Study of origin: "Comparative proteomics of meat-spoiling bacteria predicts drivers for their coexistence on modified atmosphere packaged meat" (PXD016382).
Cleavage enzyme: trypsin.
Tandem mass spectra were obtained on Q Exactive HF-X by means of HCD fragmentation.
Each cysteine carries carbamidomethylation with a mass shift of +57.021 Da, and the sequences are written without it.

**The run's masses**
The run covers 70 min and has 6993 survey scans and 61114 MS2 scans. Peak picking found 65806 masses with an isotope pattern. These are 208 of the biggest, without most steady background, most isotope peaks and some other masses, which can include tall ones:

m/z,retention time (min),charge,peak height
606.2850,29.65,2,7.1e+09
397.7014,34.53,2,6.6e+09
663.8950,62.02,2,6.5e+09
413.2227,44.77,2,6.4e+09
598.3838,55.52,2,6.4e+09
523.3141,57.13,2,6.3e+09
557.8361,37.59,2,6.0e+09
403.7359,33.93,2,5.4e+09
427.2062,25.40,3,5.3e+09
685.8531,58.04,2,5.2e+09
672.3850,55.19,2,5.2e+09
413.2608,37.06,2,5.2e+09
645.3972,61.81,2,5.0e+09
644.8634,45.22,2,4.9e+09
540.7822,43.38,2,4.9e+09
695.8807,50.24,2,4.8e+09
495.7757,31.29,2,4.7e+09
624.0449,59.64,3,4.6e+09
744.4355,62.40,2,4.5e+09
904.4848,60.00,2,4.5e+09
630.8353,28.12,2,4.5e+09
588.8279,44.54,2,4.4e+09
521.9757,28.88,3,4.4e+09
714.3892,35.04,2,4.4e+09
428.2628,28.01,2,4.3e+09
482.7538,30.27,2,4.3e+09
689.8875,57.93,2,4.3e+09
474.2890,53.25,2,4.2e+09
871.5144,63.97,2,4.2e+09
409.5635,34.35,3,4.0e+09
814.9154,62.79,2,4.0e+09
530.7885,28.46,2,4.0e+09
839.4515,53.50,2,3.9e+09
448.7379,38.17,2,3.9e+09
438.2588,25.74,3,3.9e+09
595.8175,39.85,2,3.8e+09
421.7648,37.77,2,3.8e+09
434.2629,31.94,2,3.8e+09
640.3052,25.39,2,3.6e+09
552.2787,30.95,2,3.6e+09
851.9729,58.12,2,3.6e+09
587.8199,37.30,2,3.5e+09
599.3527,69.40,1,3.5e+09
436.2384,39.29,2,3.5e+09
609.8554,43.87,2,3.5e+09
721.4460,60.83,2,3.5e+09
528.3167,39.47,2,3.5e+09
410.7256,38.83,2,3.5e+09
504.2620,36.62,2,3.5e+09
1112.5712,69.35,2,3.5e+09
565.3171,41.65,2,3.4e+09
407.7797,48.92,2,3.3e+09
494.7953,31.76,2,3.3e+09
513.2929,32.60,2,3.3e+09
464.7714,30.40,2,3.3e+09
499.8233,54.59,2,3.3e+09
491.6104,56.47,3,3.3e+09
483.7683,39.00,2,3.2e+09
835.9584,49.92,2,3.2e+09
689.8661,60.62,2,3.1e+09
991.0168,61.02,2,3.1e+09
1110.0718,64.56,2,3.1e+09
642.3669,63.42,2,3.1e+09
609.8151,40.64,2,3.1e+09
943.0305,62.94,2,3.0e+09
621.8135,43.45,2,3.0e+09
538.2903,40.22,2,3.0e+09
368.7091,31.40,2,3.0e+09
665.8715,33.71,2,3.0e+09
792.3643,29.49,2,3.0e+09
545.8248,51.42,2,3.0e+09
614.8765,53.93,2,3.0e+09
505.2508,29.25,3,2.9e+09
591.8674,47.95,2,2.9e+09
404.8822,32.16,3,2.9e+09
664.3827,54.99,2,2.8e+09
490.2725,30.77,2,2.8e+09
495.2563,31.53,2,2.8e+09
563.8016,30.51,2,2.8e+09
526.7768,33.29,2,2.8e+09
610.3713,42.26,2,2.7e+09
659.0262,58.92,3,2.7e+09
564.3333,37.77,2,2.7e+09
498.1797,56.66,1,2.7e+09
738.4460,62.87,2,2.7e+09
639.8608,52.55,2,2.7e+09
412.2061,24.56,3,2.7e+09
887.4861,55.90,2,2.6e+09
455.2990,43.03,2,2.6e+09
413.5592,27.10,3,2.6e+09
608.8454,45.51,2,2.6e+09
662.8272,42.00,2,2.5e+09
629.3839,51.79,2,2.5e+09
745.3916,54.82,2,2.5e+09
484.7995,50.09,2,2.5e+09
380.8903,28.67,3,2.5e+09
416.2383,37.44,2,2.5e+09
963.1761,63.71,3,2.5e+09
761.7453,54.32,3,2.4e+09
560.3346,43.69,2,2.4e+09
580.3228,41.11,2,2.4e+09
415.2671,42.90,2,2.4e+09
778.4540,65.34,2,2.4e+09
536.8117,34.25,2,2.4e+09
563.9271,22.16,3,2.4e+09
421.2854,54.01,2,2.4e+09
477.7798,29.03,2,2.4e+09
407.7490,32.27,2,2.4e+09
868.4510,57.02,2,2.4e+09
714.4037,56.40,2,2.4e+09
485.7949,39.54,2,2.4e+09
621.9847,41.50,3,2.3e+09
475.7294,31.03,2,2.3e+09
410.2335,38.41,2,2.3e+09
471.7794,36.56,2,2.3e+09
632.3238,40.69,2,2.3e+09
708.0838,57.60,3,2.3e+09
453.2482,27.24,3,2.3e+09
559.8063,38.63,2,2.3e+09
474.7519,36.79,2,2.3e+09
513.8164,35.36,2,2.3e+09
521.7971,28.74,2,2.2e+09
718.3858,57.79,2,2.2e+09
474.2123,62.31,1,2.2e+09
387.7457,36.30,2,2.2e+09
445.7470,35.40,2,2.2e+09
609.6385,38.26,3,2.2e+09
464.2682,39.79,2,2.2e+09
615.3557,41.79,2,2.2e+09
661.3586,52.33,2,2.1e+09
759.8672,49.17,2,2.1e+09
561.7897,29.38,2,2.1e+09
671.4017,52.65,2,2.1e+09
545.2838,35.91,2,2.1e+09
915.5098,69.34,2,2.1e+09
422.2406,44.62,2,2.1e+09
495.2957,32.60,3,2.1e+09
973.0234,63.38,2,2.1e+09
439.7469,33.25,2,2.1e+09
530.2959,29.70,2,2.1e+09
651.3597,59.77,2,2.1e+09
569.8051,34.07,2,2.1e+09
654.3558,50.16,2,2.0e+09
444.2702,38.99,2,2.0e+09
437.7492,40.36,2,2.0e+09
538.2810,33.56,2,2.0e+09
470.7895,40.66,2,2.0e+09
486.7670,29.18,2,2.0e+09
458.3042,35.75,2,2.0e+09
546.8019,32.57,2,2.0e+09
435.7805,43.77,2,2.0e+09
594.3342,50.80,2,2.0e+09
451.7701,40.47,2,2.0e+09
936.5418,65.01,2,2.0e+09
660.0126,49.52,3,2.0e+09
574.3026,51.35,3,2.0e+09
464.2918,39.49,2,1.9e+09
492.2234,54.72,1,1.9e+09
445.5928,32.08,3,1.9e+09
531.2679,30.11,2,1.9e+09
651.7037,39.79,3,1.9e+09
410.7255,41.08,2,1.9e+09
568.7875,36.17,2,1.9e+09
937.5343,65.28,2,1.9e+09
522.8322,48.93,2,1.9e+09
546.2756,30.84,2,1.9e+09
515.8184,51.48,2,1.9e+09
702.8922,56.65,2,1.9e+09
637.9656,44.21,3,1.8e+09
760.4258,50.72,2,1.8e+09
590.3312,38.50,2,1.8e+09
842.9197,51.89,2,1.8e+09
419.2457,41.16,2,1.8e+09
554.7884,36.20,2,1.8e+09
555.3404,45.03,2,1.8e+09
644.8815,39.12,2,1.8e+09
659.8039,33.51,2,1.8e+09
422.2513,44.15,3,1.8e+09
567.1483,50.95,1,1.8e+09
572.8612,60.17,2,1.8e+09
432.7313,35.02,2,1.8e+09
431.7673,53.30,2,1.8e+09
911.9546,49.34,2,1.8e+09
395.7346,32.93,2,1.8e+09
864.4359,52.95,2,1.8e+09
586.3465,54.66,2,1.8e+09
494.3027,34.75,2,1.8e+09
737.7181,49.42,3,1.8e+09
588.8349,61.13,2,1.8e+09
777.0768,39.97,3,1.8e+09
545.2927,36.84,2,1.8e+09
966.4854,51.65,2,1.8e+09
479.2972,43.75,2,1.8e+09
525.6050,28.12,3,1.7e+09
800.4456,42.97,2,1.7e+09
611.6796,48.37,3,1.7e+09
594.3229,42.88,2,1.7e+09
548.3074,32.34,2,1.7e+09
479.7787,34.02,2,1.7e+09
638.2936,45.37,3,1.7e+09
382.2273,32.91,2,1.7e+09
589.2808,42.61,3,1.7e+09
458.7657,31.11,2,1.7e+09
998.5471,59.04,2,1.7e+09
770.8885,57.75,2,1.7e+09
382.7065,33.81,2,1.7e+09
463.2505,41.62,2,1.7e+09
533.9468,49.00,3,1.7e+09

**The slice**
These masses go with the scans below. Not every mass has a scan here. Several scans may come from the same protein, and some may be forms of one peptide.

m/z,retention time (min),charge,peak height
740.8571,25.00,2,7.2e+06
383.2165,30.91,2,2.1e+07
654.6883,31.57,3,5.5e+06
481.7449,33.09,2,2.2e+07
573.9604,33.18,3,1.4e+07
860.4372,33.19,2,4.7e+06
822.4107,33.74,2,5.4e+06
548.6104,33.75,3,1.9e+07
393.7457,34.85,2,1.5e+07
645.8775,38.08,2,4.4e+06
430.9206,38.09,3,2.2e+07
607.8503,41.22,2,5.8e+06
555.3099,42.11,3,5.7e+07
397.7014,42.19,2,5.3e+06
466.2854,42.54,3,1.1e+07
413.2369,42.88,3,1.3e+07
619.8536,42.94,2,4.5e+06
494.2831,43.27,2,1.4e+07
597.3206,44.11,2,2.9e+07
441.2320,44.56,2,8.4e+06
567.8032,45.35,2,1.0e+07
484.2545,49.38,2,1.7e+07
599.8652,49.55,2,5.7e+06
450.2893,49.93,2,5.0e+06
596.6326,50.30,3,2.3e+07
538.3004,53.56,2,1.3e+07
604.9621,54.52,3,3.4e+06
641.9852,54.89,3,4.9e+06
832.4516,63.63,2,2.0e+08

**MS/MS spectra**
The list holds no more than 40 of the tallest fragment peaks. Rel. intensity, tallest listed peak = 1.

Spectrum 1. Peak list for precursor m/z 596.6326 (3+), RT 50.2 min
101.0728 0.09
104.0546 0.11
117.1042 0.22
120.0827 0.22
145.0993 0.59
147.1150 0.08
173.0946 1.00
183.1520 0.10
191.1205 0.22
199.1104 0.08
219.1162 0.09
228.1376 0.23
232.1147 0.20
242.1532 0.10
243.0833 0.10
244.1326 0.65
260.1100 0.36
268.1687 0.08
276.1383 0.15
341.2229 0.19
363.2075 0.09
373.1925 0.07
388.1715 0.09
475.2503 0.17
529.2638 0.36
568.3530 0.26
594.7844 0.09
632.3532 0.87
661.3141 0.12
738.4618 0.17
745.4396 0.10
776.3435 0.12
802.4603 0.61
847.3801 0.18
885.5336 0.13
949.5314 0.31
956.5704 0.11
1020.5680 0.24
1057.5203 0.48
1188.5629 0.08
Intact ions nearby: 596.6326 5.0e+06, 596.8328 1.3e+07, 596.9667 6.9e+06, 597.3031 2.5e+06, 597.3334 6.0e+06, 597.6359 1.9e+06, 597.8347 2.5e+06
Identified fragments:
m/z 475.2503: y3 +HYR
m/z 661.3141: y5 +AD
m/z 776.3435: y6 +D
m/z 847.3801: y7 +A
m/z 1057.5203: y9 +PL
m/z 529.2638: y9²⁺
m/z 1188.5629: y10 +M
m/z 594.7844: y10²⁺
m/z 260.1100: b2 +VC
m/z 232.1147: a2
m/z 341.2229: internal VQL
m/z 373.1925: internal QLM
m/z 388.1715: internal CVQ
m/z 101.0728: immonium Q
m/z 104.0546: immonium M
Ranked matches:
* VCVQLMPLADADHYR - firm, 99%
From: Catalase (CKN69_04550, A0A7Z8G4P5)

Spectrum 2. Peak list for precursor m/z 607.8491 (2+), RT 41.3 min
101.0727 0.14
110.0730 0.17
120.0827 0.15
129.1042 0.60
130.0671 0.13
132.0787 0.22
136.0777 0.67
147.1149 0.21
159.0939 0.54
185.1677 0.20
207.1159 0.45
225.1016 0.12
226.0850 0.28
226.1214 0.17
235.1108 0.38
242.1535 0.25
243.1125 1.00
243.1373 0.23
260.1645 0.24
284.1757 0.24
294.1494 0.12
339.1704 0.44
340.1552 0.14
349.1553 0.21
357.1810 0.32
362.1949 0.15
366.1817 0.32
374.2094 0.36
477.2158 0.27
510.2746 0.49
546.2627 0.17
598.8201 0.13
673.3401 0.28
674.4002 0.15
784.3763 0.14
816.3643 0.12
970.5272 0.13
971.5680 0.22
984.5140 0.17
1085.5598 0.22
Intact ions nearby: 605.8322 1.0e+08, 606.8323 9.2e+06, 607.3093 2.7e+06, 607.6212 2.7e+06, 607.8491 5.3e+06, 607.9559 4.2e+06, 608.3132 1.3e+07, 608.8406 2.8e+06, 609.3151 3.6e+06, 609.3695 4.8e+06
Identified fragments: none
Ranked matches: no reliable match

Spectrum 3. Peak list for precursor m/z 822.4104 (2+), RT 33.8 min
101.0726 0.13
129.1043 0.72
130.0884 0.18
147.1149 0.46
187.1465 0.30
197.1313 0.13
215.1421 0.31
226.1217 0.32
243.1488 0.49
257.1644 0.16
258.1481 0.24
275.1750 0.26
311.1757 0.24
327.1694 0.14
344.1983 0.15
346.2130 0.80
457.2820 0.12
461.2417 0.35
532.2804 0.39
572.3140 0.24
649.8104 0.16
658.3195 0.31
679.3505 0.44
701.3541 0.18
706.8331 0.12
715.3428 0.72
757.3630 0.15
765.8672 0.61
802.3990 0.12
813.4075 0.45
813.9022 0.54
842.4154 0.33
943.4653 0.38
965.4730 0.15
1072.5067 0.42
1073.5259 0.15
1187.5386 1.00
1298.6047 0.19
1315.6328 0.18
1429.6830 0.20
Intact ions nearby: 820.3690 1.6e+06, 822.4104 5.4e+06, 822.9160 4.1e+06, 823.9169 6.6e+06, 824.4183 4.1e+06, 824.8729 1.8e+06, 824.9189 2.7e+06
Identified fragments:
m/z 147.1149: y1 +K
m/z 275.1750: y2 +Q
m/z 346.2130: y3 +A
m/z 461.2417: y4 +D
m/z 532.2804: y5 +A
m/z 679.3505: y6 +F
m/z 842.4154: y7 +Y
m/z 943.4653: y8 +T
m/z 1072.5067: y9 +E
m/z 1187.5386: y10 +D
m/z 1315.6328: y11 +K
m/z 658.3195: y11²⁺
m/z 1429.6830: y12 +N
m/z 715.3428: y12²⁺
m/z 765.8672: y13²⁺ +T
m/z 215.1421: b2 +IT
m/z 457.2820: b4 +NK
m/z 572.3140: b5 +D
m/z 701.3541: b6 +E
m/z 802.3990: b7 +T
m/z 965.4730: b8 +Y
m/z 1298.6047: b11 +FAD
m/z 649.8104: b11²⁺
m/z 129.1043: y1-H2O
m/z 130.0884: y1-NH3
m/z 257.1644: y2-H2O
m/z 258.1481: y2-NH3
m/z 706.8331: y12-NH3²⁺
m/z 197.1313: b2-H2O
m/z 311.1757: b3-H2O
m/z 187.1465: a2
m/z 813.4075: precursor-H2O²⁺
m/z 813.9022: precursor-NH3²⁺
m/z 243.1488: internal NK
m/z 344.1983: internal TNK
m/z 101.0726: immonium Q
Ranked matches:
* ITNKDETYFADAQK - firm, 99%
From: WxL domain-containing protein (CKN69_03075, A0A2R8A4H6)

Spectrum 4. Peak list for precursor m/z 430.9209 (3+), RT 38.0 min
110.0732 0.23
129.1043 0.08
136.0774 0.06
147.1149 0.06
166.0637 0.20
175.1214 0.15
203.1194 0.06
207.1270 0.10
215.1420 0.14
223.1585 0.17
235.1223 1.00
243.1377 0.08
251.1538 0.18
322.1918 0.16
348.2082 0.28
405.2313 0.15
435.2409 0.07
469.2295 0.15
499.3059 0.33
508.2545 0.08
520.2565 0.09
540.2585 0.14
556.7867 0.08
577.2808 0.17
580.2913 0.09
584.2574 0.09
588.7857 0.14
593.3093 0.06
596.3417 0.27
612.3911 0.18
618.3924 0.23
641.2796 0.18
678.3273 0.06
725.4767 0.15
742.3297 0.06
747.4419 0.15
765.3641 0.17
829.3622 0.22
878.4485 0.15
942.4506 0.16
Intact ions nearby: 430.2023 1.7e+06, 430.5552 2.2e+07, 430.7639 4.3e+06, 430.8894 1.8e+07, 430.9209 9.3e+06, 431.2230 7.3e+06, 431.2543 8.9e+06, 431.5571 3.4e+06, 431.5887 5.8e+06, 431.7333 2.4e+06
Identified fragments:
m/z 175.1214: y1 +R
m/z 499.3059: y4 +PIN
m/z 612.3911: y5 +L
m/z 725.4767: y6 +L
m/z 596.3417: y11²⁺
m/z 129.1043: a2
m/z 110.0732: immonium H
Ranked matches:
* VGANSHLLPINR - good, 90%
From: Catalase (CKN69_04550, A0A7Z8G4P5)

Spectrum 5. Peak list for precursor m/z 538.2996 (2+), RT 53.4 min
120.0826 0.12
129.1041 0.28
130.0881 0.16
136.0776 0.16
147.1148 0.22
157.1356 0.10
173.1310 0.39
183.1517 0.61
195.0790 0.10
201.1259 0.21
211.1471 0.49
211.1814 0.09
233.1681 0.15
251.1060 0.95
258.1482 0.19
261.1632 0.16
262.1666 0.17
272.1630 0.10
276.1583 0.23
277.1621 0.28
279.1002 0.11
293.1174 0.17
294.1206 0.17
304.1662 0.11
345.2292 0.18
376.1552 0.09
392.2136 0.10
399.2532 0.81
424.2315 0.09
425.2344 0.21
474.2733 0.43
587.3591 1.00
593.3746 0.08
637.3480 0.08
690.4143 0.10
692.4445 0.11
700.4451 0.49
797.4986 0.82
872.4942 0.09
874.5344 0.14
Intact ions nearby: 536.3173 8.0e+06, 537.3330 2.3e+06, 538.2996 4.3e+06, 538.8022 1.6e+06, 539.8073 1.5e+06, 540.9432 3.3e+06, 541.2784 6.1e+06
Identified fragments:
m/z 345.2292: y3 +LGR
m/z 474.2733: y4 +E
m/z 587.3591: y5 +I
m/z 700.4451: y6 +L
m/z 797.4986: y7 +P
m/z 399.2532: y7²⁺
m/z 279.1002: b2 +DY
m/z 376.1552: b3 +P
m/z 251.1060: a2
m/z 183.1517: internal PL-CO
m/z 211.1471: internal PL
m/z 136.0776: immonium Y
Ranked matches:
* DYPLIELGR - firm, 99%
From: Catalase (CKN69_04550, A0A7Z8G4P5)

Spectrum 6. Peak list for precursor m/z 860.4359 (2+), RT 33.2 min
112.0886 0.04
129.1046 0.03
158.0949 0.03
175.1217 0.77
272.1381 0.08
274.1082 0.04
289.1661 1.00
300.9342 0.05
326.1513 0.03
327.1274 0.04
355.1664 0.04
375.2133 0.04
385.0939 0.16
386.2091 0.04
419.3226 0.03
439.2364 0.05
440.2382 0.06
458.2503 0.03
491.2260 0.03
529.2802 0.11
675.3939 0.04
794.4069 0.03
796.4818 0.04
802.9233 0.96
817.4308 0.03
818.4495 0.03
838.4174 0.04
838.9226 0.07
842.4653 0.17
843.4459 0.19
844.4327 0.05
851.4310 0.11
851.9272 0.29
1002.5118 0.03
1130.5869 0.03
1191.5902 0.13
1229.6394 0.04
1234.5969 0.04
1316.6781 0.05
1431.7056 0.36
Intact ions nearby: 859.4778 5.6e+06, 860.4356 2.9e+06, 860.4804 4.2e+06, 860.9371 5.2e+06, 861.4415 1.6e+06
Identified fragments:
m/z 175.1217: y1 +R
m/z 289.1661: y2 +N
m/z 491.2260: y4 +SD
m/z 817.4308: y7 +VQV
m/z 1191.5902: y10 +PNY
m/z 802.9233: y14²⁺
m/z 274.1082: b3 +DGT
m/z 529.2802: b5 +VR
m/z 1002.5118: b9
m/z 1130.5869: b10 +Q
m/z 1229.6394: b11 +V
m/z 1316.6781: b12 +S
m/z 1431.7056: b13 +D
m/z 158.0949: y1-NH3
m/z 272.1381: y2-NH3
m/z 794.4069: y14-NH3²⁺
m/z 355.1664: b4-H2O
m/z 851.4310: precursor-H2O²⁺
m/z 851.9272: precursor-NH3²⁺
m/z 112.0886: immonium R-NH3
Ranked matches:
* DGTVRPNYVQVSDNR - firm, 99%
From: WxL domain-containing protein (CKN69_03075, A0A2R8A4H6)

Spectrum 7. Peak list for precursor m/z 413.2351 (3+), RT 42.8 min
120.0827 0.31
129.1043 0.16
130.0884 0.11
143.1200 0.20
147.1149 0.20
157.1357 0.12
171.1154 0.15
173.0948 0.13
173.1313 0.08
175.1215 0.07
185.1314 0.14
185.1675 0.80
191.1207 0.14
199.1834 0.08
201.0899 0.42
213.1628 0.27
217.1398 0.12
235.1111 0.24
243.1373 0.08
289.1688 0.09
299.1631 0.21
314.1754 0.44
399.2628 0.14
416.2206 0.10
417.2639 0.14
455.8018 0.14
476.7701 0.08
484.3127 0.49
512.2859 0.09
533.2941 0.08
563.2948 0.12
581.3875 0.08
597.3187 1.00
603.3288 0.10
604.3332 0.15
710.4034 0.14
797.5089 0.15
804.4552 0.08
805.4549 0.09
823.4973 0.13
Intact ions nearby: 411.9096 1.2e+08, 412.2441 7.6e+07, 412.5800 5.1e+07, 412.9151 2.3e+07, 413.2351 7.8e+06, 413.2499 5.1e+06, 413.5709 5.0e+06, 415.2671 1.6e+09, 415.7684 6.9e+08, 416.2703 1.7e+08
Identified fragments:
m/z 147.1149: y1 +K
m/z 823.4973: y7
m/z 476.7701: y8²⁺ +E
m/z 171.1154: b2 +IG
m/z 130.0884: y1-NH3
m/z 143.1200: a2
Ranked matches:
* IGDEDVHLLVK - good, 90%
From: TetR/AcrR family transcriptional regulator (CKN69_01205, A0A2R7ZYF6)

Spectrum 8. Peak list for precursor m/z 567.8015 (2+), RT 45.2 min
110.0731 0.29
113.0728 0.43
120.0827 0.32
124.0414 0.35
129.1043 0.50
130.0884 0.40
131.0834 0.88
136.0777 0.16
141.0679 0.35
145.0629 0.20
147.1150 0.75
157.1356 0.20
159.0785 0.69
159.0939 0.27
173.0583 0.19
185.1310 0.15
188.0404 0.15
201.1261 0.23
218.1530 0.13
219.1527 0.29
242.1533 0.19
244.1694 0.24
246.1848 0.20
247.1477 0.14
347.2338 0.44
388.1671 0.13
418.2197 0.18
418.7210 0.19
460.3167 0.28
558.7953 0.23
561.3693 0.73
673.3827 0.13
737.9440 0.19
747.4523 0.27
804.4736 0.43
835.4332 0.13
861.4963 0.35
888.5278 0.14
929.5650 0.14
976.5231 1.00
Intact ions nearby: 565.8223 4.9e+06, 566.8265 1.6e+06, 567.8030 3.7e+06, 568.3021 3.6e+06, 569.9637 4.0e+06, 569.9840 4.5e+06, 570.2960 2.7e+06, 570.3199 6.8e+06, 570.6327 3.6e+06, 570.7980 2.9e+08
Identified fragments:
m/z 147.1150: y1 +K
m/z 246.1848: y2 +V
m/z 347.2338: y3 +T
m/z 460.3167: y4 +L
m/z 561.3693: y5 +T
m/z 747.4523: y6 +W
m/z 804.4736: y7 +G
m/z 861.4963: y8 +G
m/z 976.5231: y9 +N[Deamidated]
m/z 159.0785: b2 +GT
m/z 129.1043: y1-H2O
m/z 130.0884: y1-NH3
m/z 141.0679: b2-H2O
m/z 131.0834: a2
m/z 558.7953: precursor-H2O²⁺
m/z 145.0629: internal N[Deamidated]G-CO
m/z 173.0583: internal N[Deamidated]G
m/z 201.1261: internal TV
m/z 159.0939: immonium W
Ranked matches:
* GTN[Deamidated]GGWTLTVK - firm, 99%
From: WxL domain-containing protein (CKN69_03075, A0A2R8A4H6)

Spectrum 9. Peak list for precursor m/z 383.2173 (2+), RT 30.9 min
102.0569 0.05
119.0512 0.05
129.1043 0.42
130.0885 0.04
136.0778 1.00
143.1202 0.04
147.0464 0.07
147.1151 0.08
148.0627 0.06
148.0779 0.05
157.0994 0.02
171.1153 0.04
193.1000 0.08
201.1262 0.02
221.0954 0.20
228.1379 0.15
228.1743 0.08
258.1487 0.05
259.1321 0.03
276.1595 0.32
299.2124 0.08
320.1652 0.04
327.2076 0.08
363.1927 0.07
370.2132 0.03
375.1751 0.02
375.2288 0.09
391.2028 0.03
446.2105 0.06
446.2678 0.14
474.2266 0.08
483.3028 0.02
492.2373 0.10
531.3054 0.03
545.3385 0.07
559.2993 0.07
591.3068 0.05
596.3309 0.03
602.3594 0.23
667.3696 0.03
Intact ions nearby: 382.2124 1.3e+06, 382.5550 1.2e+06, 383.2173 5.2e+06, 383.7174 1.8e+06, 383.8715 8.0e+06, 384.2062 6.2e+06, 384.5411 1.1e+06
Identified fragments:
m/z 148.0627: y1 +E
m/z 276.1595: y2 +K
m/z 375.2288: y3 +V
m/z 446.2678: y4 +A
m/z 545.3385: y5 +V
m/z 602.3594: y6 +G
m/z 221.0954: b2 +YG
m/z 320.1652: b3 +V
m/z 391.2028: b4 +A
m/z 258.1487: y2-H2O
m/z 259.1321: y2-NH3
m/z 193.1000: a2
m/z 129.1043: internal GV-CO
m/z 143.1202: internal VA-CO
m/z 157.0994: internal GV
m/z 171.1153: internal VA
m/z 228.1379: internal GVA
m/z 228.1743: internal VK
m/z 299.2124: internal AVK
m/z 327.2076: internal GVAV
m/z 102.0569: immonium E
m/z 136.0778: immonium Y
Ranked matches:
* YGVAVKE - firm, 99%
From: TetR/AcrR family transcriptional regulator (CKN69_01205, A0A2R7ZYF6)

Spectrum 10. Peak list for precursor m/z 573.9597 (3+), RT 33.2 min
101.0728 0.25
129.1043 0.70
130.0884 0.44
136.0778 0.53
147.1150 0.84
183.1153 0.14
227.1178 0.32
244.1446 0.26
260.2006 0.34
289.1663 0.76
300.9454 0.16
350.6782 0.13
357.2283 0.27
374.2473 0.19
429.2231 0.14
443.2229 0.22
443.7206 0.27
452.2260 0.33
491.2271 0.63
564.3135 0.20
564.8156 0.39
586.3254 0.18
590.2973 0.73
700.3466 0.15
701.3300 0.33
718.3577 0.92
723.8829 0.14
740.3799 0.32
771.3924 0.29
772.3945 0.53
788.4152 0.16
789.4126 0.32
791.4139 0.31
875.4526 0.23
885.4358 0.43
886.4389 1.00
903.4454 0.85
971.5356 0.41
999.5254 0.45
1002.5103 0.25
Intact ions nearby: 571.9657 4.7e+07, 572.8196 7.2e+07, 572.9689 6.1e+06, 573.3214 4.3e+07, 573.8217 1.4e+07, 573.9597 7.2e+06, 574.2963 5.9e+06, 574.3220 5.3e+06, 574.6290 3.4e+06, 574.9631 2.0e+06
The same neutral mass as scan 6, at another charge and at about the same time. The peaks in common include scan 6's b9, y2 and y4.
Identified fragments:
m/z 289.1663: y2 +NR
m/z 491.2271: y4 +SD
m/z 590.2973: y5 +V
m/z 718.3577: y6 +Q
m/z 723.8829: y12²⁺
m/z 740.3799: b7
m/z 903.4454: b8 +Y
m/z 452.2260: b8²⁺
m/z 1002.5103: b9 +V
m/z 700.3466: y6-H2O
m/z 701.3300: y6-NH3
m/z 350.6782: y6-H2O²⁺
m/z 885.4358: b8-H2O
m/z 443.2229: b8-H2O²⁺
m/z 875.4526: a8
m/z 357.2283: internal TVR
m/z 101.0728: immonium Q
m/z 136.0778: immonium Y
Ranked matches:
* DGTVRPNYVQVSDNR - firm, 99%
From: WxL domain-containing protein (CKN69_03075, A0A2R8A4H6)

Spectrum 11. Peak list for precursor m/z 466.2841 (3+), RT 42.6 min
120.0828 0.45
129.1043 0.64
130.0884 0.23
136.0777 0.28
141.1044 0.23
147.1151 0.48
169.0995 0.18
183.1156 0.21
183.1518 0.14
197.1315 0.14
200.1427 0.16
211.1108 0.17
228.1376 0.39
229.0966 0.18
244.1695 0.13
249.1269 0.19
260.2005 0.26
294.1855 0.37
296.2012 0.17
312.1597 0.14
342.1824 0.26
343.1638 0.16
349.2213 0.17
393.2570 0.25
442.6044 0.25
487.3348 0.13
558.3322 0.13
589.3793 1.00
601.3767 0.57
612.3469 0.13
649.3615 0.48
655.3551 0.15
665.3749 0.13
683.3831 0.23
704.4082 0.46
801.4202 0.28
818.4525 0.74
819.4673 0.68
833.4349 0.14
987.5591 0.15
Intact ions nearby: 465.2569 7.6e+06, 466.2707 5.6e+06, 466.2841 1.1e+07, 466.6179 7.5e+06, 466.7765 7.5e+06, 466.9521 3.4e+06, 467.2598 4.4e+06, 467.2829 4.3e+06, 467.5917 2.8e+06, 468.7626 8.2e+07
Identified fragments:
m/z 147.1151: y1 +K
m/z 260.2005: y2 +I
m/z 487.3348: y4 +NI
m/z 244.1695: y4²⁺
m/z 601.3767: y5 +N
m/z 987.5591: y9
m/z 558.3322: y10²⁺ +K
m/z 442.6044: y12³⁺ +PL
m/z 169.0995: b2 +AP
m/z 683.3831: b7
m/z 129.1043: y1-H2O
m/z 130.0884: y1-NH3
m/z 349.2213: y6-NH3²⁺
m/z 393.2570: b4-NH3
m/z 197.1315: b4-NH3²⁺
m/z 665.3749: b7-H2O
m/z 141.1044: a2
m/z 342.1824: internal INN
m/z 612.3469: internal PLKDAS
Ranked matches:
* APLKDASINNIIK - firm, 99%
From: TetR/AcrR family transcriptional regulator (CKN69_01205, A0A2R7ZYF6)
Probable second peptide in the scan: INDPVVFK [z=2] - b2 228.1376, y2 294.1855, b3 343.1638, y5 589.3793, y6 704.4082, y7 818.4525

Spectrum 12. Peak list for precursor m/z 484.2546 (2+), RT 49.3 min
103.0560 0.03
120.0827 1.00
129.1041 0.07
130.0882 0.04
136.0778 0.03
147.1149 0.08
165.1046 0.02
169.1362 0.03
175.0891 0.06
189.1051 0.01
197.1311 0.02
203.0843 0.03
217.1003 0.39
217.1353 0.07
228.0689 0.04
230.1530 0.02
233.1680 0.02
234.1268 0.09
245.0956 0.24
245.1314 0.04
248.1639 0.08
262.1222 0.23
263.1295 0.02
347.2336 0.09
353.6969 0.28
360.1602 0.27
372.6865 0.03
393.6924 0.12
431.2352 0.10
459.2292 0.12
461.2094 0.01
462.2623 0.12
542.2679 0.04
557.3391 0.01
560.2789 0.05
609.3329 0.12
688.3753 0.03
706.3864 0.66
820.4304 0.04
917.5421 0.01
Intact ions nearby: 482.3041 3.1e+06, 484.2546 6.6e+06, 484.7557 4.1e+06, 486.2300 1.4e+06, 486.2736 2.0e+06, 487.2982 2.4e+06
Identified fragments:
m/z 147.1149: y1 +K
m/z 248.1639: y2 +T
m/z 347.2336: y3 +V
m/z 462.2623: y4 +D
m/z 609.3329: y5 +F
m/z 706.3864: y6 +P
m/z 353.6969: y6²⁺
m/z 820.4304: y7 +N
m/z 262.1222: b2 +FN
m/z 129.1041: y1-H2O
m/z 130.0882: y1-NH3
m/z 230.1530: y2-H2O
m/z 688.3753: y6-H2O
m/z 245.0956: b2-NH3
m/z 234.1268: a2
m/z 217.1353: internal PF-CO
m/z 245.1314: internal PF
m/z 360.1602: internal PFD
m/z 459.2292: internal PFDV
m/z 560.2789: internal PFDVT
m/z 120.0827: immonium F
Ranked matches:
* FNPFDVTK - firm, 99%
From: Catalase (CKN69_04550, A0A7Z8G4P5)

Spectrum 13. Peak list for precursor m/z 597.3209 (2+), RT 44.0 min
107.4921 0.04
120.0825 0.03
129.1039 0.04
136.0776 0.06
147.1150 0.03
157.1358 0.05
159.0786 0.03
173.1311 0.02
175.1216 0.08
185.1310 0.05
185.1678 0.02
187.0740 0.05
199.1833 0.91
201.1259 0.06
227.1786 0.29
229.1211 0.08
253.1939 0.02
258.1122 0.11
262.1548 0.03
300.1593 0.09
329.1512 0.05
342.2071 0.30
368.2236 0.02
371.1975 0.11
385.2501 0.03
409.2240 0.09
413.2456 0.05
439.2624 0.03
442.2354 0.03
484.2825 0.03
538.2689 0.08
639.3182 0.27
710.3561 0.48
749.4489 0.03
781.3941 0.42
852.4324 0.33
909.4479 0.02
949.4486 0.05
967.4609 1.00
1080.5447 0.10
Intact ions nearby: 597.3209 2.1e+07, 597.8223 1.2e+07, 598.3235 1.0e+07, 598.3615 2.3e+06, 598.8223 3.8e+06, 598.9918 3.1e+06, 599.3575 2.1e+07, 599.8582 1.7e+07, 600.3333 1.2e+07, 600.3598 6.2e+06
Identified fragments:
m/z 175.1216: y1 +R
m/z 262.1548: y2 +S
m/z 409.2240: y3 +F
m/z 538.2689: y4 +E
m/z 639.3182: y5 +T
m/z 710.3561: y6 +A
m/z 781.3941: y7 +A
m/z 852.4324: y8 +A
m/z 967.4609: y9 +D
m/z 1080.5447: y10 +L
m/z 227.1786: b2 +LL
m/z 342.2071: b3 +D
m/z 413.2456: b4 +A
m/z 484.2825: b5 +A
m/z 949.4486: y9-H2O
m/z 199.1833: a2
m/z 385.2501: a4
m/z 159.0786: internal DA-CO
m/z 187.0740: internal DA
m/z 201.1259: internal LD-CO
m/z 229.1211: internal LD
m/z 258.1122: internal DAA
m/z 300.1593: internal LDA
m/z 329.1512: internal DAAA
m/z 371.1975: internal LDAA
m/z 120.0825: immonium F
Ranked matches:
* LLDAAATEFSR - firm, 99%
From: TetR/AcrR family transcriptional regulator (CKN69_01205, A0A2R7ZYF6)

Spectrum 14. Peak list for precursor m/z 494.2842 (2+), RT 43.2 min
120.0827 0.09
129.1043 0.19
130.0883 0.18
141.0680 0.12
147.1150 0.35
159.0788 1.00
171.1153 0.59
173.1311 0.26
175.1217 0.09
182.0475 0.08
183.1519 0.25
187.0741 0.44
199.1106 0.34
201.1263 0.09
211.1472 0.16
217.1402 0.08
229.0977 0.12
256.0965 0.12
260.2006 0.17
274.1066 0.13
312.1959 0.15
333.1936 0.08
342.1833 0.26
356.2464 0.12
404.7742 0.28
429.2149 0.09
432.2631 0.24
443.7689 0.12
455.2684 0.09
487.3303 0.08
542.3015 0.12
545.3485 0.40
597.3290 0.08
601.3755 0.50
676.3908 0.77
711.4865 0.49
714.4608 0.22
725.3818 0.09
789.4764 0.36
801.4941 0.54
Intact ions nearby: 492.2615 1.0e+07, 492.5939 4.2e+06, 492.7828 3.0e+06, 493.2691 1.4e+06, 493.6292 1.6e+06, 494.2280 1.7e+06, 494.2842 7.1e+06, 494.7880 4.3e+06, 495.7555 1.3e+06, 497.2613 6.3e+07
Compared with scan 11, this peptide measures about 409.28 Da lighter. Recurring here: scan 11's y1, y2, y4 and y5. Moved by the same mass: scan 11's b7 to 274.1066 (b3 here).
Identified fragments:
m/z 147.1150: y1 +K
m/z 260.2006: y2 +I
m/z 487.3303: y4 +NI
m/z 601.3755: y5 +N
m/z 714.4608: y6 +I
m/z 801.4941: y7 +S
m/z 187.0741: b2 +DA
m/z 274.1066: b3 +S
m/z 129.1043: y1-H2O
m/z 130.0883: y1-NH3
m/z 256.0965: b3-H2O
m/z 159.0788: a2
m/z 342.1833: internal INN
m/z 429.2149: internal SINN
m/z 455.2684: internal INNI
Ranked matches:
* DASINNIIK - firm, 99%
From: TetR/AcrR family transcriptional regulator (CKN69_01205, A0A2R7ZYF6)

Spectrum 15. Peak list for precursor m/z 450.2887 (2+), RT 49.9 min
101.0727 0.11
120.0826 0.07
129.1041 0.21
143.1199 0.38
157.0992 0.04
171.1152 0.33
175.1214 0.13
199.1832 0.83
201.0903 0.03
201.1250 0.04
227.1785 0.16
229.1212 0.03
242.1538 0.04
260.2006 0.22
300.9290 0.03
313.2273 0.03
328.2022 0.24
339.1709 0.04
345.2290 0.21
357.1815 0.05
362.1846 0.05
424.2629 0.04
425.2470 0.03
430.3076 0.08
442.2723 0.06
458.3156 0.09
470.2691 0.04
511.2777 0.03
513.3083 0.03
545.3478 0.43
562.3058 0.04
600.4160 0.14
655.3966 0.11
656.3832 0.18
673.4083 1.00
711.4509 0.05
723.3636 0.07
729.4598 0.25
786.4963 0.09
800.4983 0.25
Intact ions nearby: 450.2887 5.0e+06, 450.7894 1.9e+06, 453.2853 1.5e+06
Identified fragments:
m/z 260.2006: y2 +KI
m/z 430.3076: y4 +GI
m/z 600.4160: y6 +GL
m/z 729.4598: y7 +E
m/z 800.4983: y8 +A
m/z 171.1152: b2 +VA
m/z 357.1815: b4 +EG
m/z 470.2691: b5 +L
m/z 711.4509: y7-H2O
m/z 339.1709: b4-H2O
m/z 143.1199: a2
m/z 442.2723: a5
Ranked matches:
* VAEGLGIKI - firm, 99%
From: Catalase (CKN69_04550, A0A7Z8G4P5)

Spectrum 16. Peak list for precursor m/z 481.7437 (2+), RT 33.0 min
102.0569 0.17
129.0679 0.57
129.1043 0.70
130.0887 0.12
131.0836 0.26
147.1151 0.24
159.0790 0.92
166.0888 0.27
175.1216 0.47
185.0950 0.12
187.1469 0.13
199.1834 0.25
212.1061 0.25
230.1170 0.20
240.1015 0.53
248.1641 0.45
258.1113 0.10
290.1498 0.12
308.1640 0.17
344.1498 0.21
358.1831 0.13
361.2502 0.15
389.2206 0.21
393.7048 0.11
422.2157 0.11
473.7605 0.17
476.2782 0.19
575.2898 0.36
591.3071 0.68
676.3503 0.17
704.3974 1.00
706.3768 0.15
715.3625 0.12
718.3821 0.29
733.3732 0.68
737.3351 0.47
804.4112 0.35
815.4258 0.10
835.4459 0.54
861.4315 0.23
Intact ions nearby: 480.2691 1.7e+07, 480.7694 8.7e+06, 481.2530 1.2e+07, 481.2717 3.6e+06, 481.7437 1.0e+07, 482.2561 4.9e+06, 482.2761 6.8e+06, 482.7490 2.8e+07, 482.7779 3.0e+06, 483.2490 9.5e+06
Identified fragments:
m/z 175.1216: y1 +R
m/z 290.1498: y2 +D
m/z 389.2206: y3 +V
m/z 676.3503: y5 +TW
m/z 733.3732: y6 +G
m/z 804.4112: y7 +A
m/z 861.4315: y8 +G
m/z 159.0790: b2 +TG
m/z 230.1170: b3 +A
m/z 715.3625: y6-H2O
m/z 358.1831: y6-H2O²⁺
m/z 393.7048: y7-H2O²⁺
m/z 422.2157: y8-H2O²⁺
m/z 212.1061: b3-H2O
m/z 131.0836: a2
Ranked matches:
* TGAGTWVDR - firm, 99%
From: WxL domain-containing protein (CKN69_03075, A0A2R8A4H6)

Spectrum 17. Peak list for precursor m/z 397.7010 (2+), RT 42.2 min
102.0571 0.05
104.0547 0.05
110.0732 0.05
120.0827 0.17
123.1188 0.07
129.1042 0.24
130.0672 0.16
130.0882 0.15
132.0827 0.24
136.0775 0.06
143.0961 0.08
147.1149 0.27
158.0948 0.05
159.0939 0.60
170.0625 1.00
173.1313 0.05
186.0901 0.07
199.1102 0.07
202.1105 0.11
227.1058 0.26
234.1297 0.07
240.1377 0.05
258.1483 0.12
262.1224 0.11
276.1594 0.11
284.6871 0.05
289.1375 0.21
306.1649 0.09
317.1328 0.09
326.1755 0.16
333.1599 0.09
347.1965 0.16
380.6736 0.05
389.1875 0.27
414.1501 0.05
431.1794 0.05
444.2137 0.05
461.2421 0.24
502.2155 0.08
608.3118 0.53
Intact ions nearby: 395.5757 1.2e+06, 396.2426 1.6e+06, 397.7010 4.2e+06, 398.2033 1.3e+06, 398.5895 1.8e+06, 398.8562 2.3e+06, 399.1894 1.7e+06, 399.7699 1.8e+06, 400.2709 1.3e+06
Identified fragments: none
Ranked matches: unknown

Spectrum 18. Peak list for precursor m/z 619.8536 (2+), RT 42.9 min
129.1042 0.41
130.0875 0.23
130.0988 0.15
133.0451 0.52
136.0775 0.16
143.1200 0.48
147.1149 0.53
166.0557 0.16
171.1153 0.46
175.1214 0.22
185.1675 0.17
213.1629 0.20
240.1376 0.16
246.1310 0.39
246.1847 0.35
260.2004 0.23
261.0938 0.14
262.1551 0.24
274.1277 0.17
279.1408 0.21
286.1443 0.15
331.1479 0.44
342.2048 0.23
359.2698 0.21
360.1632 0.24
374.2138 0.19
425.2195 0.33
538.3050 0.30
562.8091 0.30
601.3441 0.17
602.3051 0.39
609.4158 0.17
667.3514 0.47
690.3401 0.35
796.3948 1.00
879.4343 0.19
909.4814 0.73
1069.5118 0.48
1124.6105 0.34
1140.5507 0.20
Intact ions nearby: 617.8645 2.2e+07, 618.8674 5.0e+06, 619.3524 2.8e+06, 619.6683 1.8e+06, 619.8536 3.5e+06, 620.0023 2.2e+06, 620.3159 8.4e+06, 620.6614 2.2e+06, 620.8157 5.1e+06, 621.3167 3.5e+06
Identified fragments:
m/z 147.1149: y1 +K
m/z 246.1847: y2 +V
m/z 359.2698: y3 +L
m/z 609.4158: y5 +HL
m/z 1124.6105: y10
m/z 562.8091: y10²⁺
m/z 171.1153: b2 +IG
m/z 286.1443: b3 +D
m/z 879.4343: b8
m/z 129.1042: y1-H2O
m/z 130.0875: y1-NH3
m/z 143.1200: a2
Ranked matches:
* IGDEDVHLLVK at M+1 - firm, 99%
From: TetR/AcrR family transcriptional regulator (CKN69_01205, A0A2R7ZYF6)

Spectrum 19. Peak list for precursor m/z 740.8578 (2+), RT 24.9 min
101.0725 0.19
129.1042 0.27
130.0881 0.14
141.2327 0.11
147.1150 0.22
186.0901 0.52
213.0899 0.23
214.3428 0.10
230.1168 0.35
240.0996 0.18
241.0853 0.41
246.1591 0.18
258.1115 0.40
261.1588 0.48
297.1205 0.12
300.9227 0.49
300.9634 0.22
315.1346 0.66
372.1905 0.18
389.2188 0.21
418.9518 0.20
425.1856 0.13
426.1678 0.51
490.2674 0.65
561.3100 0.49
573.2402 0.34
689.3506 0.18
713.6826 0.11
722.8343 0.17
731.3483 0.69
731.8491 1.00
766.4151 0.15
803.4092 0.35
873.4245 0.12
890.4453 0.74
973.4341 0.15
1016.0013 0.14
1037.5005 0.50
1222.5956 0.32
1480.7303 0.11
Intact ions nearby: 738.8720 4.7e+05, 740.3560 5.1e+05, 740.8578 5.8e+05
Identified fragments:
m/z 147.1150: y1 +K
m/z 261.1588: y2 +N
m/z 389.2188: y3 +Q
m/z 490.2674: y4 +T
m/z 561.3100: y5 +A
m/z 803.4092: y7 +NQ
m/z 890.4453: y8 +S
m/z 1222.5956: y11 +GQF
m/z 258.1115: b2 +QE
m/z 315.1346: b3 +G
m/z 129.1042: y1-H2O
m/z 130.0881: y1-NH3
m/z 372.1905: y3-NH3
m/z 873.4245: y8-NH3
m/z 240.0996: b2-H2O
m/z 241.0853: b2-NH3
m/z 297.1205: b3-H2O
m/z 425.1856: b4-H2O
m/z 426.1678: b4-NH3
m/z 573.2402: b5-NH3
m/z 101.0725: a1
m/z 230.1168: a2
m/z 731.3483: precursor-H2O²⁺
m/z 731.8491: precursor-NH3²⁺
m/z 186.0901: internal GQ
Ranked matches:
* QEGQFSNQATQNK at M+1 - firm, 99%
From: WxL domain-containing protein (CKN69_03075, A0A2R8A4H6)

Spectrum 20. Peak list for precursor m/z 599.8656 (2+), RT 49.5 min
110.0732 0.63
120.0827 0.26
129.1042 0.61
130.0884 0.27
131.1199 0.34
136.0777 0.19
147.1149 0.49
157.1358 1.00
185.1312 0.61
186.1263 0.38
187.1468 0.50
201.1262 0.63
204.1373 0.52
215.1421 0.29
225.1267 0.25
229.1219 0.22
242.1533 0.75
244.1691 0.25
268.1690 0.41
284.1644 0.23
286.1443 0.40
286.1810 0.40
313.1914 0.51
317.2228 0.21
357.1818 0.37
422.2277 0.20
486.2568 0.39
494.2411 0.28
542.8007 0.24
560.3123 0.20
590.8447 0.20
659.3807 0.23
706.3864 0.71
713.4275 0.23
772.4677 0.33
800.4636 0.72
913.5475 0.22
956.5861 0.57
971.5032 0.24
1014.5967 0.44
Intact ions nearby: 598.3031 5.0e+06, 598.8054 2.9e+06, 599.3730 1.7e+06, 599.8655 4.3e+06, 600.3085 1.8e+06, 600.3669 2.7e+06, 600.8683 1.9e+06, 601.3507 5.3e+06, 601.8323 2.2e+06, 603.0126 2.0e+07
Identified fragments:
m/z 147.1149: y1 +K
m/z 244.1691: y2 +P
m/z 713.4275: y7
m/z 800.4636: y8 +S
m/z 913.5475: y9 +L
m/z 1014.5967: y10 +T
m/z 185.1312: b2 +AI
m/z 286.1810: b3 +T
m/z 129.1042: y1-H2O
m/z 130.0884: y1-NH3
m/z 268.1690: b3-H2O
m/z 157.1358: a2
m/z 357.1818: internal PGTT
Ranked matches:
* AITLSIPGTTPK - firm, 99%
From: a variant or close relative of WxL domain-containing protein (CKN69_03075, A0A2R8A4H6)
Probable second peptide in the scan: IQAIIVDQLGK [z=2] - y2 204.1373, b2 242.1533, b3 313.1914, y3 317.2228, y5 560.3123, y6 659.3807, y7 772.4677, y9 956.5861

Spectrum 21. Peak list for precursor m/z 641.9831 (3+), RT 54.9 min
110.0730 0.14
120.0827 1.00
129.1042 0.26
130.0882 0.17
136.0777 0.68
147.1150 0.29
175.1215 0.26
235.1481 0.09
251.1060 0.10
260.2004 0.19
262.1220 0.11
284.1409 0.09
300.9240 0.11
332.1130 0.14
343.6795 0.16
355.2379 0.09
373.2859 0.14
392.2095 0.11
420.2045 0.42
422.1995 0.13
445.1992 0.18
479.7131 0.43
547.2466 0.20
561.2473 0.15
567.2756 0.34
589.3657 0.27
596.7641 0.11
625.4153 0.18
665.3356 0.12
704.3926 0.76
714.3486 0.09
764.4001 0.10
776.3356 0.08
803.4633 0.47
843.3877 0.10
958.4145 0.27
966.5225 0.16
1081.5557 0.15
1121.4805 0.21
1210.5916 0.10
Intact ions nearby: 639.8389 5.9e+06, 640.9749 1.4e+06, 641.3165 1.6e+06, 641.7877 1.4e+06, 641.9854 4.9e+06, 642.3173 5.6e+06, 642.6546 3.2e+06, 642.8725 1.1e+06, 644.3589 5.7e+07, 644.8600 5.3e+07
Identified fragments:
m/z 147.1150: y1 +K
m/z 260.2004: y2 +L
m/z 373.2859: y3 +L
m/z 589.3657: y5 +TD
m/z 704.3926: y6 +D
m/z 803.4633: y7 +V
m/z 966.5225: y8 +Y
m/z 1081.5557: y9 +D
m/z 1210.5916: y10 +E
m/z 420.2045: b4
m/z 567.2756: b5 +F
m/z 284.1409: b5²⁺
m/z 714.3486: b6 +F
m/z 843.3877: b7 +E
m/z 422.1995: b7²⁺
m/z 958.4145: b8 +D
m/z 479.7131: b8²⁺
m/z 1121.4805: b9 +Y
m/z 561.2473: b9²⁺
m/z 776.3356: b13²⁺
m/z 129.1042: y1-H2O
m/z 130.0882: y1-NH3
m/z 392.2095: a4
m/z 332.1130: internal DTD
m/z 445.1992: internal DTDL
m/z 110.0730: immonium H
m/z 120.0827: immonium F
m/z 136.0777: immonium Y
Ranked matches:
* KN[Ammonia-loss]GHFFEDYVDTDLLK - fair, 70%
* another sequence or form - speculative, 30%
From: TetR/AcrR family transcriptional regulator (CKN69_01205, A0A2R7ZYF6), if the peptide is right

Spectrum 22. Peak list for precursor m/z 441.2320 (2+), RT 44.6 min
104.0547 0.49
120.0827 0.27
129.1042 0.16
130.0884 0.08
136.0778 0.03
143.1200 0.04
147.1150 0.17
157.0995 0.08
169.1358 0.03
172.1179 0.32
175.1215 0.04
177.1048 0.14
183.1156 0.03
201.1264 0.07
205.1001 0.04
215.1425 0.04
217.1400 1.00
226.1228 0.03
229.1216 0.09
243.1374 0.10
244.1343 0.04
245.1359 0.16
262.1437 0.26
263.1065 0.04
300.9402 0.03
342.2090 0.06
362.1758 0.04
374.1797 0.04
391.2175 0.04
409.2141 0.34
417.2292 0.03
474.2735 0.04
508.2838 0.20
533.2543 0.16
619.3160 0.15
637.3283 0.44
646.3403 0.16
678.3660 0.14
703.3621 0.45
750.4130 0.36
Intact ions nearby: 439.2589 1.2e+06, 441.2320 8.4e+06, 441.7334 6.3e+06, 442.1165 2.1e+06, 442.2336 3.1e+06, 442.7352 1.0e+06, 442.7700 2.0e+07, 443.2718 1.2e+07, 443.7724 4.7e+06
Identified fragments:
m/z 147.1150: y1 +K
m/z 262.1437: y2 +D
m/z 409.2141: y3 +F
m/z 508.2838: y4 +V
m/z 637.3283: y5 +E
m/z 750.4130: y6 +L
m/z 245.1359: b2 +ML
m/z 374.1797: b3 +E
m/z 129.1042: y1-H2O
m/z 130.0884: y1-NH3
m/z 244.1343: y2-H2O
m/z 619.3160: y5-H2O
m/z 217.1400: a2
m/z 201.1264: internal EV-CO
m/z 215.1425: internal LE-CO
m/z 229.1216: internal EV
m/z 243.1374: internal LE
m/z 263.1065: internal FD
m/z 342.2090: internal LEV
m/z 362.1758: internal VFD
m/z 104.0547: immonium M
m/z 120.0827: immonium F
Ranked matches:
* MLEVFDK - firm, 99%
From: TetR/AcrR family transcriptional regulator (CKN69_01205, A0A2R7ZYF6)

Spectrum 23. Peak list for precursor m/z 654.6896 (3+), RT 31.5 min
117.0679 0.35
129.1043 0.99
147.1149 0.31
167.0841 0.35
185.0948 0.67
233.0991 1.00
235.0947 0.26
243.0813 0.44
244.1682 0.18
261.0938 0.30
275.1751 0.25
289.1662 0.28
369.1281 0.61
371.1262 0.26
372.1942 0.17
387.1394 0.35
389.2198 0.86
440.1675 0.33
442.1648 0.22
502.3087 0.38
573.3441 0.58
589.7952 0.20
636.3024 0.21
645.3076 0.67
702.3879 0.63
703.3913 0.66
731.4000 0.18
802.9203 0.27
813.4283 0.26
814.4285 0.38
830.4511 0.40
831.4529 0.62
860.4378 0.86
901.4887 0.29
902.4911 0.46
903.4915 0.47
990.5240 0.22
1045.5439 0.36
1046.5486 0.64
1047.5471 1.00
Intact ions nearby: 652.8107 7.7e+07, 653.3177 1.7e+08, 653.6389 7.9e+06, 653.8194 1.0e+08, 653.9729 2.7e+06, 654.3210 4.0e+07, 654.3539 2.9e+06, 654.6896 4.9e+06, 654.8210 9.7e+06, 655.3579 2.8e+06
Identified fragments:
m/z 289.1662: y2 +NR
m/z 802.9203: y14²⁺
m/z 860.4378: y15²⁺ +D
Ranked matches:
* LKDGTVRPNYVQVSDNR at M+1 - tentative, 55%
* another sequence or form - tentative, 45%
From: WxL domain-containing protein (CKN69_03075, A0A2R8A4H6), if the peptide is right

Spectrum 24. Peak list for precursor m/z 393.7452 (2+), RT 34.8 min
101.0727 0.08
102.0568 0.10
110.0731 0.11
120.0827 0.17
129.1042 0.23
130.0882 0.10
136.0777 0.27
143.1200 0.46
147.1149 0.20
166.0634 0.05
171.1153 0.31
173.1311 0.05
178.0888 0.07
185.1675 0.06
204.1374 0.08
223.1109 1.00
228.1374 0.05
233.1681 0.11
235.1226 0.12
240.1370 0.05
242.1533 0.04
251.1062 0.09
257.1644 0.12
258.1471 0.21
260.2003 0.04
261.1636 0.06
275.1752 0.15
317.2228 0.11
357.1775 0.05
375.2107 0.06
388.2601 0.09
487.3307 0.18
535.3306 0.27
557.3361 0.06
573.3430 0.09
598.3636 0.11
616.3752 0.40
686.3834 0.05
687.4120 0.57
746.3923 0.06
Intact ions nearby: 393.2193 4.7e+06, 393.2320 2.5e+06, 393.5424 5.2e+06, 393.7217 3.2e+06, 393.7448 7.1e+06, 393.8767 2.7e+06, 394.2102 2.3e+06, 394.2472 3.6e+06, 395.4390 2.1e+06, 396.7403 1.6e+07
Compared with scan 15, the neutral mass is about 113.09 Da lighter. Shared peaks include scan 15's b2. Moved by the same mass: that scan's y2 to 147.1149 (y1 here), y4 to 317.2228 (y3 here), y6 to 487.3307 (y5 here), y7 to 616.3752 (y6 here), y8 to 687.4120 (y7 here).
Identified fragments:
m/z 147.1149: y1 +K
m/z 260.2003: y2 +I
m/z 317.2228: y3 +G
m/z 487.3307: y5 +GL
m/z 616.3752: y6 +E
m/z 687.4120: y7 +A
m/z 171.1153: b2 +VA
m/z 129.1042: y1-H2O
m/z 130.0882: y1-NH3
m/z 598.3636: y6-H2O
m/z 143.1200: a2
m/z 228.1374: internal GLG
m/z 102.0568: immonium E
Ranked matches:
* VAEGLGIK - firm, 99%
From: Catalase (CKN69_04550, A0A7Z8G4P5)

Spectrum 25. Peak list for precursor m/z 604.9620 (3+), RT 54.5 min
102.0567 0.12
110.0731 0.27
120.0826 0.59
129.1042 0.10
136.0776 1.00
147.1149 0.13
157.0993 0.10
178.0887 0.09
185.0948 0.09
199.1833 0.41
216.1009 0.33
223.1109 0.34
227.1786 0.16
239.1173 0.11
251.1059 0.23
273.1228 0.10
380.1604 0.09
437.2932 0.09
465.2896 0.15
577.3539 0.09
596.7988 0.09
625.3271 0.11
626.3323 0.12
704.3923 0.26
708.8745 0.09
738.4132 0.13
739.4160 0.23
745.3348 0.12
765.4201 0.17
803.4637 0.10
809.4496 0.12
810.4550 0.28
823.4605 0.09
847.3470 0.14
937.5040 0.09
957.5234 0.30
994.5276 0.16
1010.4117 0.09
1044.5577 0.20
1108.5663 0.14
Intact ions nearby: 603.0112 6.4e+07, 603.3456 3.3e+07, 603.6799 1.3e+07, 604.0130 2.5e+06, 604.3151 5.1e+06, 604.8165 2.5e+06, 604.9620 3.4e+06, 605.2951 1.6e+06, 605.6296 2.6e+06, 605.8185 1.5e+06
Identified fragments:
m/z 147.1149: y1 +K
m/z 704.3923: y6
m/z 803.4637: y7 +V
m/z 847.3470: b7
m/z 1010.4117: b8 +Y
m/z 129.1042: y1-H2O
m/z 596.7988: y10-H2O²⁺
m/z 102.0567: immonium E
m/z 110.0731: immonium H
m/z 120.0826: immonium F
m/z 136.0776: immonium Y
Ranked matches:
* NGHFFEDYVDTDLLK - good, 90%
From: TetR/AcrR family transcriptional regulator (CKN69_01205, A0A2R7ZYF6)

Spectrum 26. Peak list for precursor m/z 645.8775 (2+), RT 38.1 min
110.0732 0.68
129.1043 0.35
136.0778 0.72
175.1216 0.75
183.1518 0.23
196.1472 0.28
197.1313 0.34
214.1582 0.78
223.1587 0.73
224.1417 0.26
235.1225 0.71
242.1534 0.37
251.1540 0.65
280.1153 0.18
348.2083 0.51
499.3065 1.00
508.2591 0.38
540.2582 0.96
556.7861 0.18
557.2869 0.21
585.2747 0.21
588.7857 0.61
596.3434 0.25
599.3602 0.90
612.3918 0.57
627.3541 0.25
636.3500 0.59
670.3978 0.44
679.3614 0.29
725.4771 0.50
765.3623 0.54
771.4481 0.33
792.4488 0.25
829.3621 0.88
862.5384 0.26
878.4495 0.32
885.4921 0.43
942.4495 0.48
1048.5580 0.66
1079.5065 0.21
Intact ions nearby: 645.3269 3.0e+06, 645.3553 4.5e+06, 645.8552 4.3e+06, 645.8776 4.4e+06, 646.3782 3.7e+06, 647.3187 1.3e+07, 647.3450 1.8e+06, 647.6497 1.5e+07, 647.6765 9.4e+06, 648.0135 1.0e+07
Same neutral mass as scan 4, in a different charge state and at about the same time. Recurring here: that scan's y1, y4, y5, y6 and y11²⁺.
Identified fragments:
m/z 175.1216: y1 +R
m/z 499.3065: y4 +PIN
m/z 612.3918: y5 +L
m/z 725.4771: y6 +L
m/z 862.5384: y7 +H
m/z 596.3434: y11²⁺
m/z 679.3614: b7
m/z 792.4488: b8 +L
m/z 129.1043: a2
m/z 110.0732: immonium H
Ranked matches:
* VGANSHLLPINR - firm, 99%
From: Catalase (CKN69_04550, A0A7Z8G4P5)
Probable second peptide in the scan: QLYNTAPVVER [z=2] - b2 242.1534, y5 599.3602, y6 670.3978, y7 771.4481, y8 885.4921, y9 1048.5580

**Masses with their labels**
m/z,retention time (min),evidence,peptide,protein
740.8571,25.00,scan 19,QEGQFSNQATQNK at M+1,WxL domain-containing protein (A0A2R8A4H6)
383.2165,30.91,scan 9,YGVAVKE,TetR/AcrR family transcriptional regulator (A0A2R7ZYF6)
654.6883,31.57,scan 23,LKDGTVRPNYVQVSDNR at M+1 (uncertain),"WxL domain-containing protein (A0A2R8A4H6), if the peptide is right"
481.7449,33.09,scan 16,TGAGTWVDR,WxL domain-containing protein (A0A2R8A4H6)
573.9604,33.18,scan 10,DGTVRPNYVQVSDNR,WxL domain-containing protein (A0A2R8A4H6)
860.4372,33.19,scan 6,DGTVRPNYVQVSDNR,WxL domain-containing protein (A0A2R8A4H6)
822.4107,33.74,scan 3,ITNKDETYFADAQK,WxL domain-containing protein (A0A2R8A4H6)
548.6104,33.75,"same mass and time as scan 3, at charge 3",ITNKDETYFADAQK,WxL domain-containing protein (A0A2R8A4H6)
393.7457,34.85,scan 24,VAEGLGIK,Catalase (A0A7Z8G4P5)
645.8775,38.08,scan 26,VGANSHLLPINR,Catalase (A0A7Z8G4P5)
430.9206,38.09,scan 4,VGANSHLLPINR,Catalase (A0A7Z8G4P5)
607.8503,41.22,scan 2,not assigned,-
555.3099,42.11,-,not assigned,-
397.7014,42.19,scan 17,not assigned,-
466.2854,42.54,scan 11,APLKDASINNIIK,TetR/AcrR family transcriptional regulator (A0A2R7ZYF6)
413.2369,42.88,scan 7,IGDEDVHLLVK,TetR/AcrR family transcriptional regulator (A0A2R7ZYF6)
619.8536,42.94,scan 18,IGDEDVHLLVK at M+1,TetR/AcrR family transcriptional regulator (A0A2R7ZYF6)
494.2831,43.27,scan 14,DASINNIIK,TetR/AcrR family transcriptional regulator (A0A2R7ZYF6)
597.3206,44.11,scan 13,LLDAAATEFSR,TetR/AcrR family transcriptional regulator (A0A2R7ZYF6)
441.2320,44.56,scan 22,MLEVFDK,TetR/AcrR family transcriptional regulator (A0A2R7ZYF6)
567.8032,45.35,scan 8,GTN[Deamidated]GGWTLTVK,WxL domain-containing protein (A0A2R8A4H6)
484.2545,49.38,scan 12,FNPFDVTK,Catalase (A0A7Z8G4P5)
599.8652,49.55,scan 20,AITLSIPGTTPK,a variant or close relative of WxL domain-containing protein (A0A2R8A4H6)
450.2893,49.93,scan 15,VAEGLGIKI,Catalase (A0A7Z8G4P5)
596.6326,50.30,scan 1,VCVQLMPLADADHYR,Catalase (A0A7Z8G4P5)
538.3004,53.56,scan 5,DYPLIELGR,Catalase (A0A7Z8G4P5)
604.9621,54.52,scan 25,NGHFFEDYVDTDLLK,TetR/AcrR family transcriptional regulator (A0A2R7ZYF6)
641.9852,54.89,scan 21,KN[Ammonia-loss]GHFFEDYVDTDLLK (uncertain),"TetR/AcrR family transcriptional regulator (A0A2R7ZYF6), if the peptide is right"
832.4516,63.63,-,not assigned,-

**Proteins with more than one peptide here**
- Scans 1, 4, 5, 12, 15, 24 and 26: 6 peptides of Catalase (CKN69_04550, A0A7Z8G4P5). These scans cover residues 264-286, 292-300, 351-362 and 477-485 of its 485 residues.
- Scans 3, 6, 8, 10, 16, 19 and 20: 6 peptides of WxL domain-containing protein (CKN69_03075, A0A2R8A4H6) or of its close relatives. Scan 23 may belong here too.
- Scans 7, 9, 11, 13, 14, 18, 22 and 25: 7 peptides of TetR/AcrR family transcriptional regulator (CKN69_01205, A0A2R7ZYF6). These scans cover residues 17-40, 141-166, 189-195 and 202-208 of its 208 residues. Scan 21 may belong here too.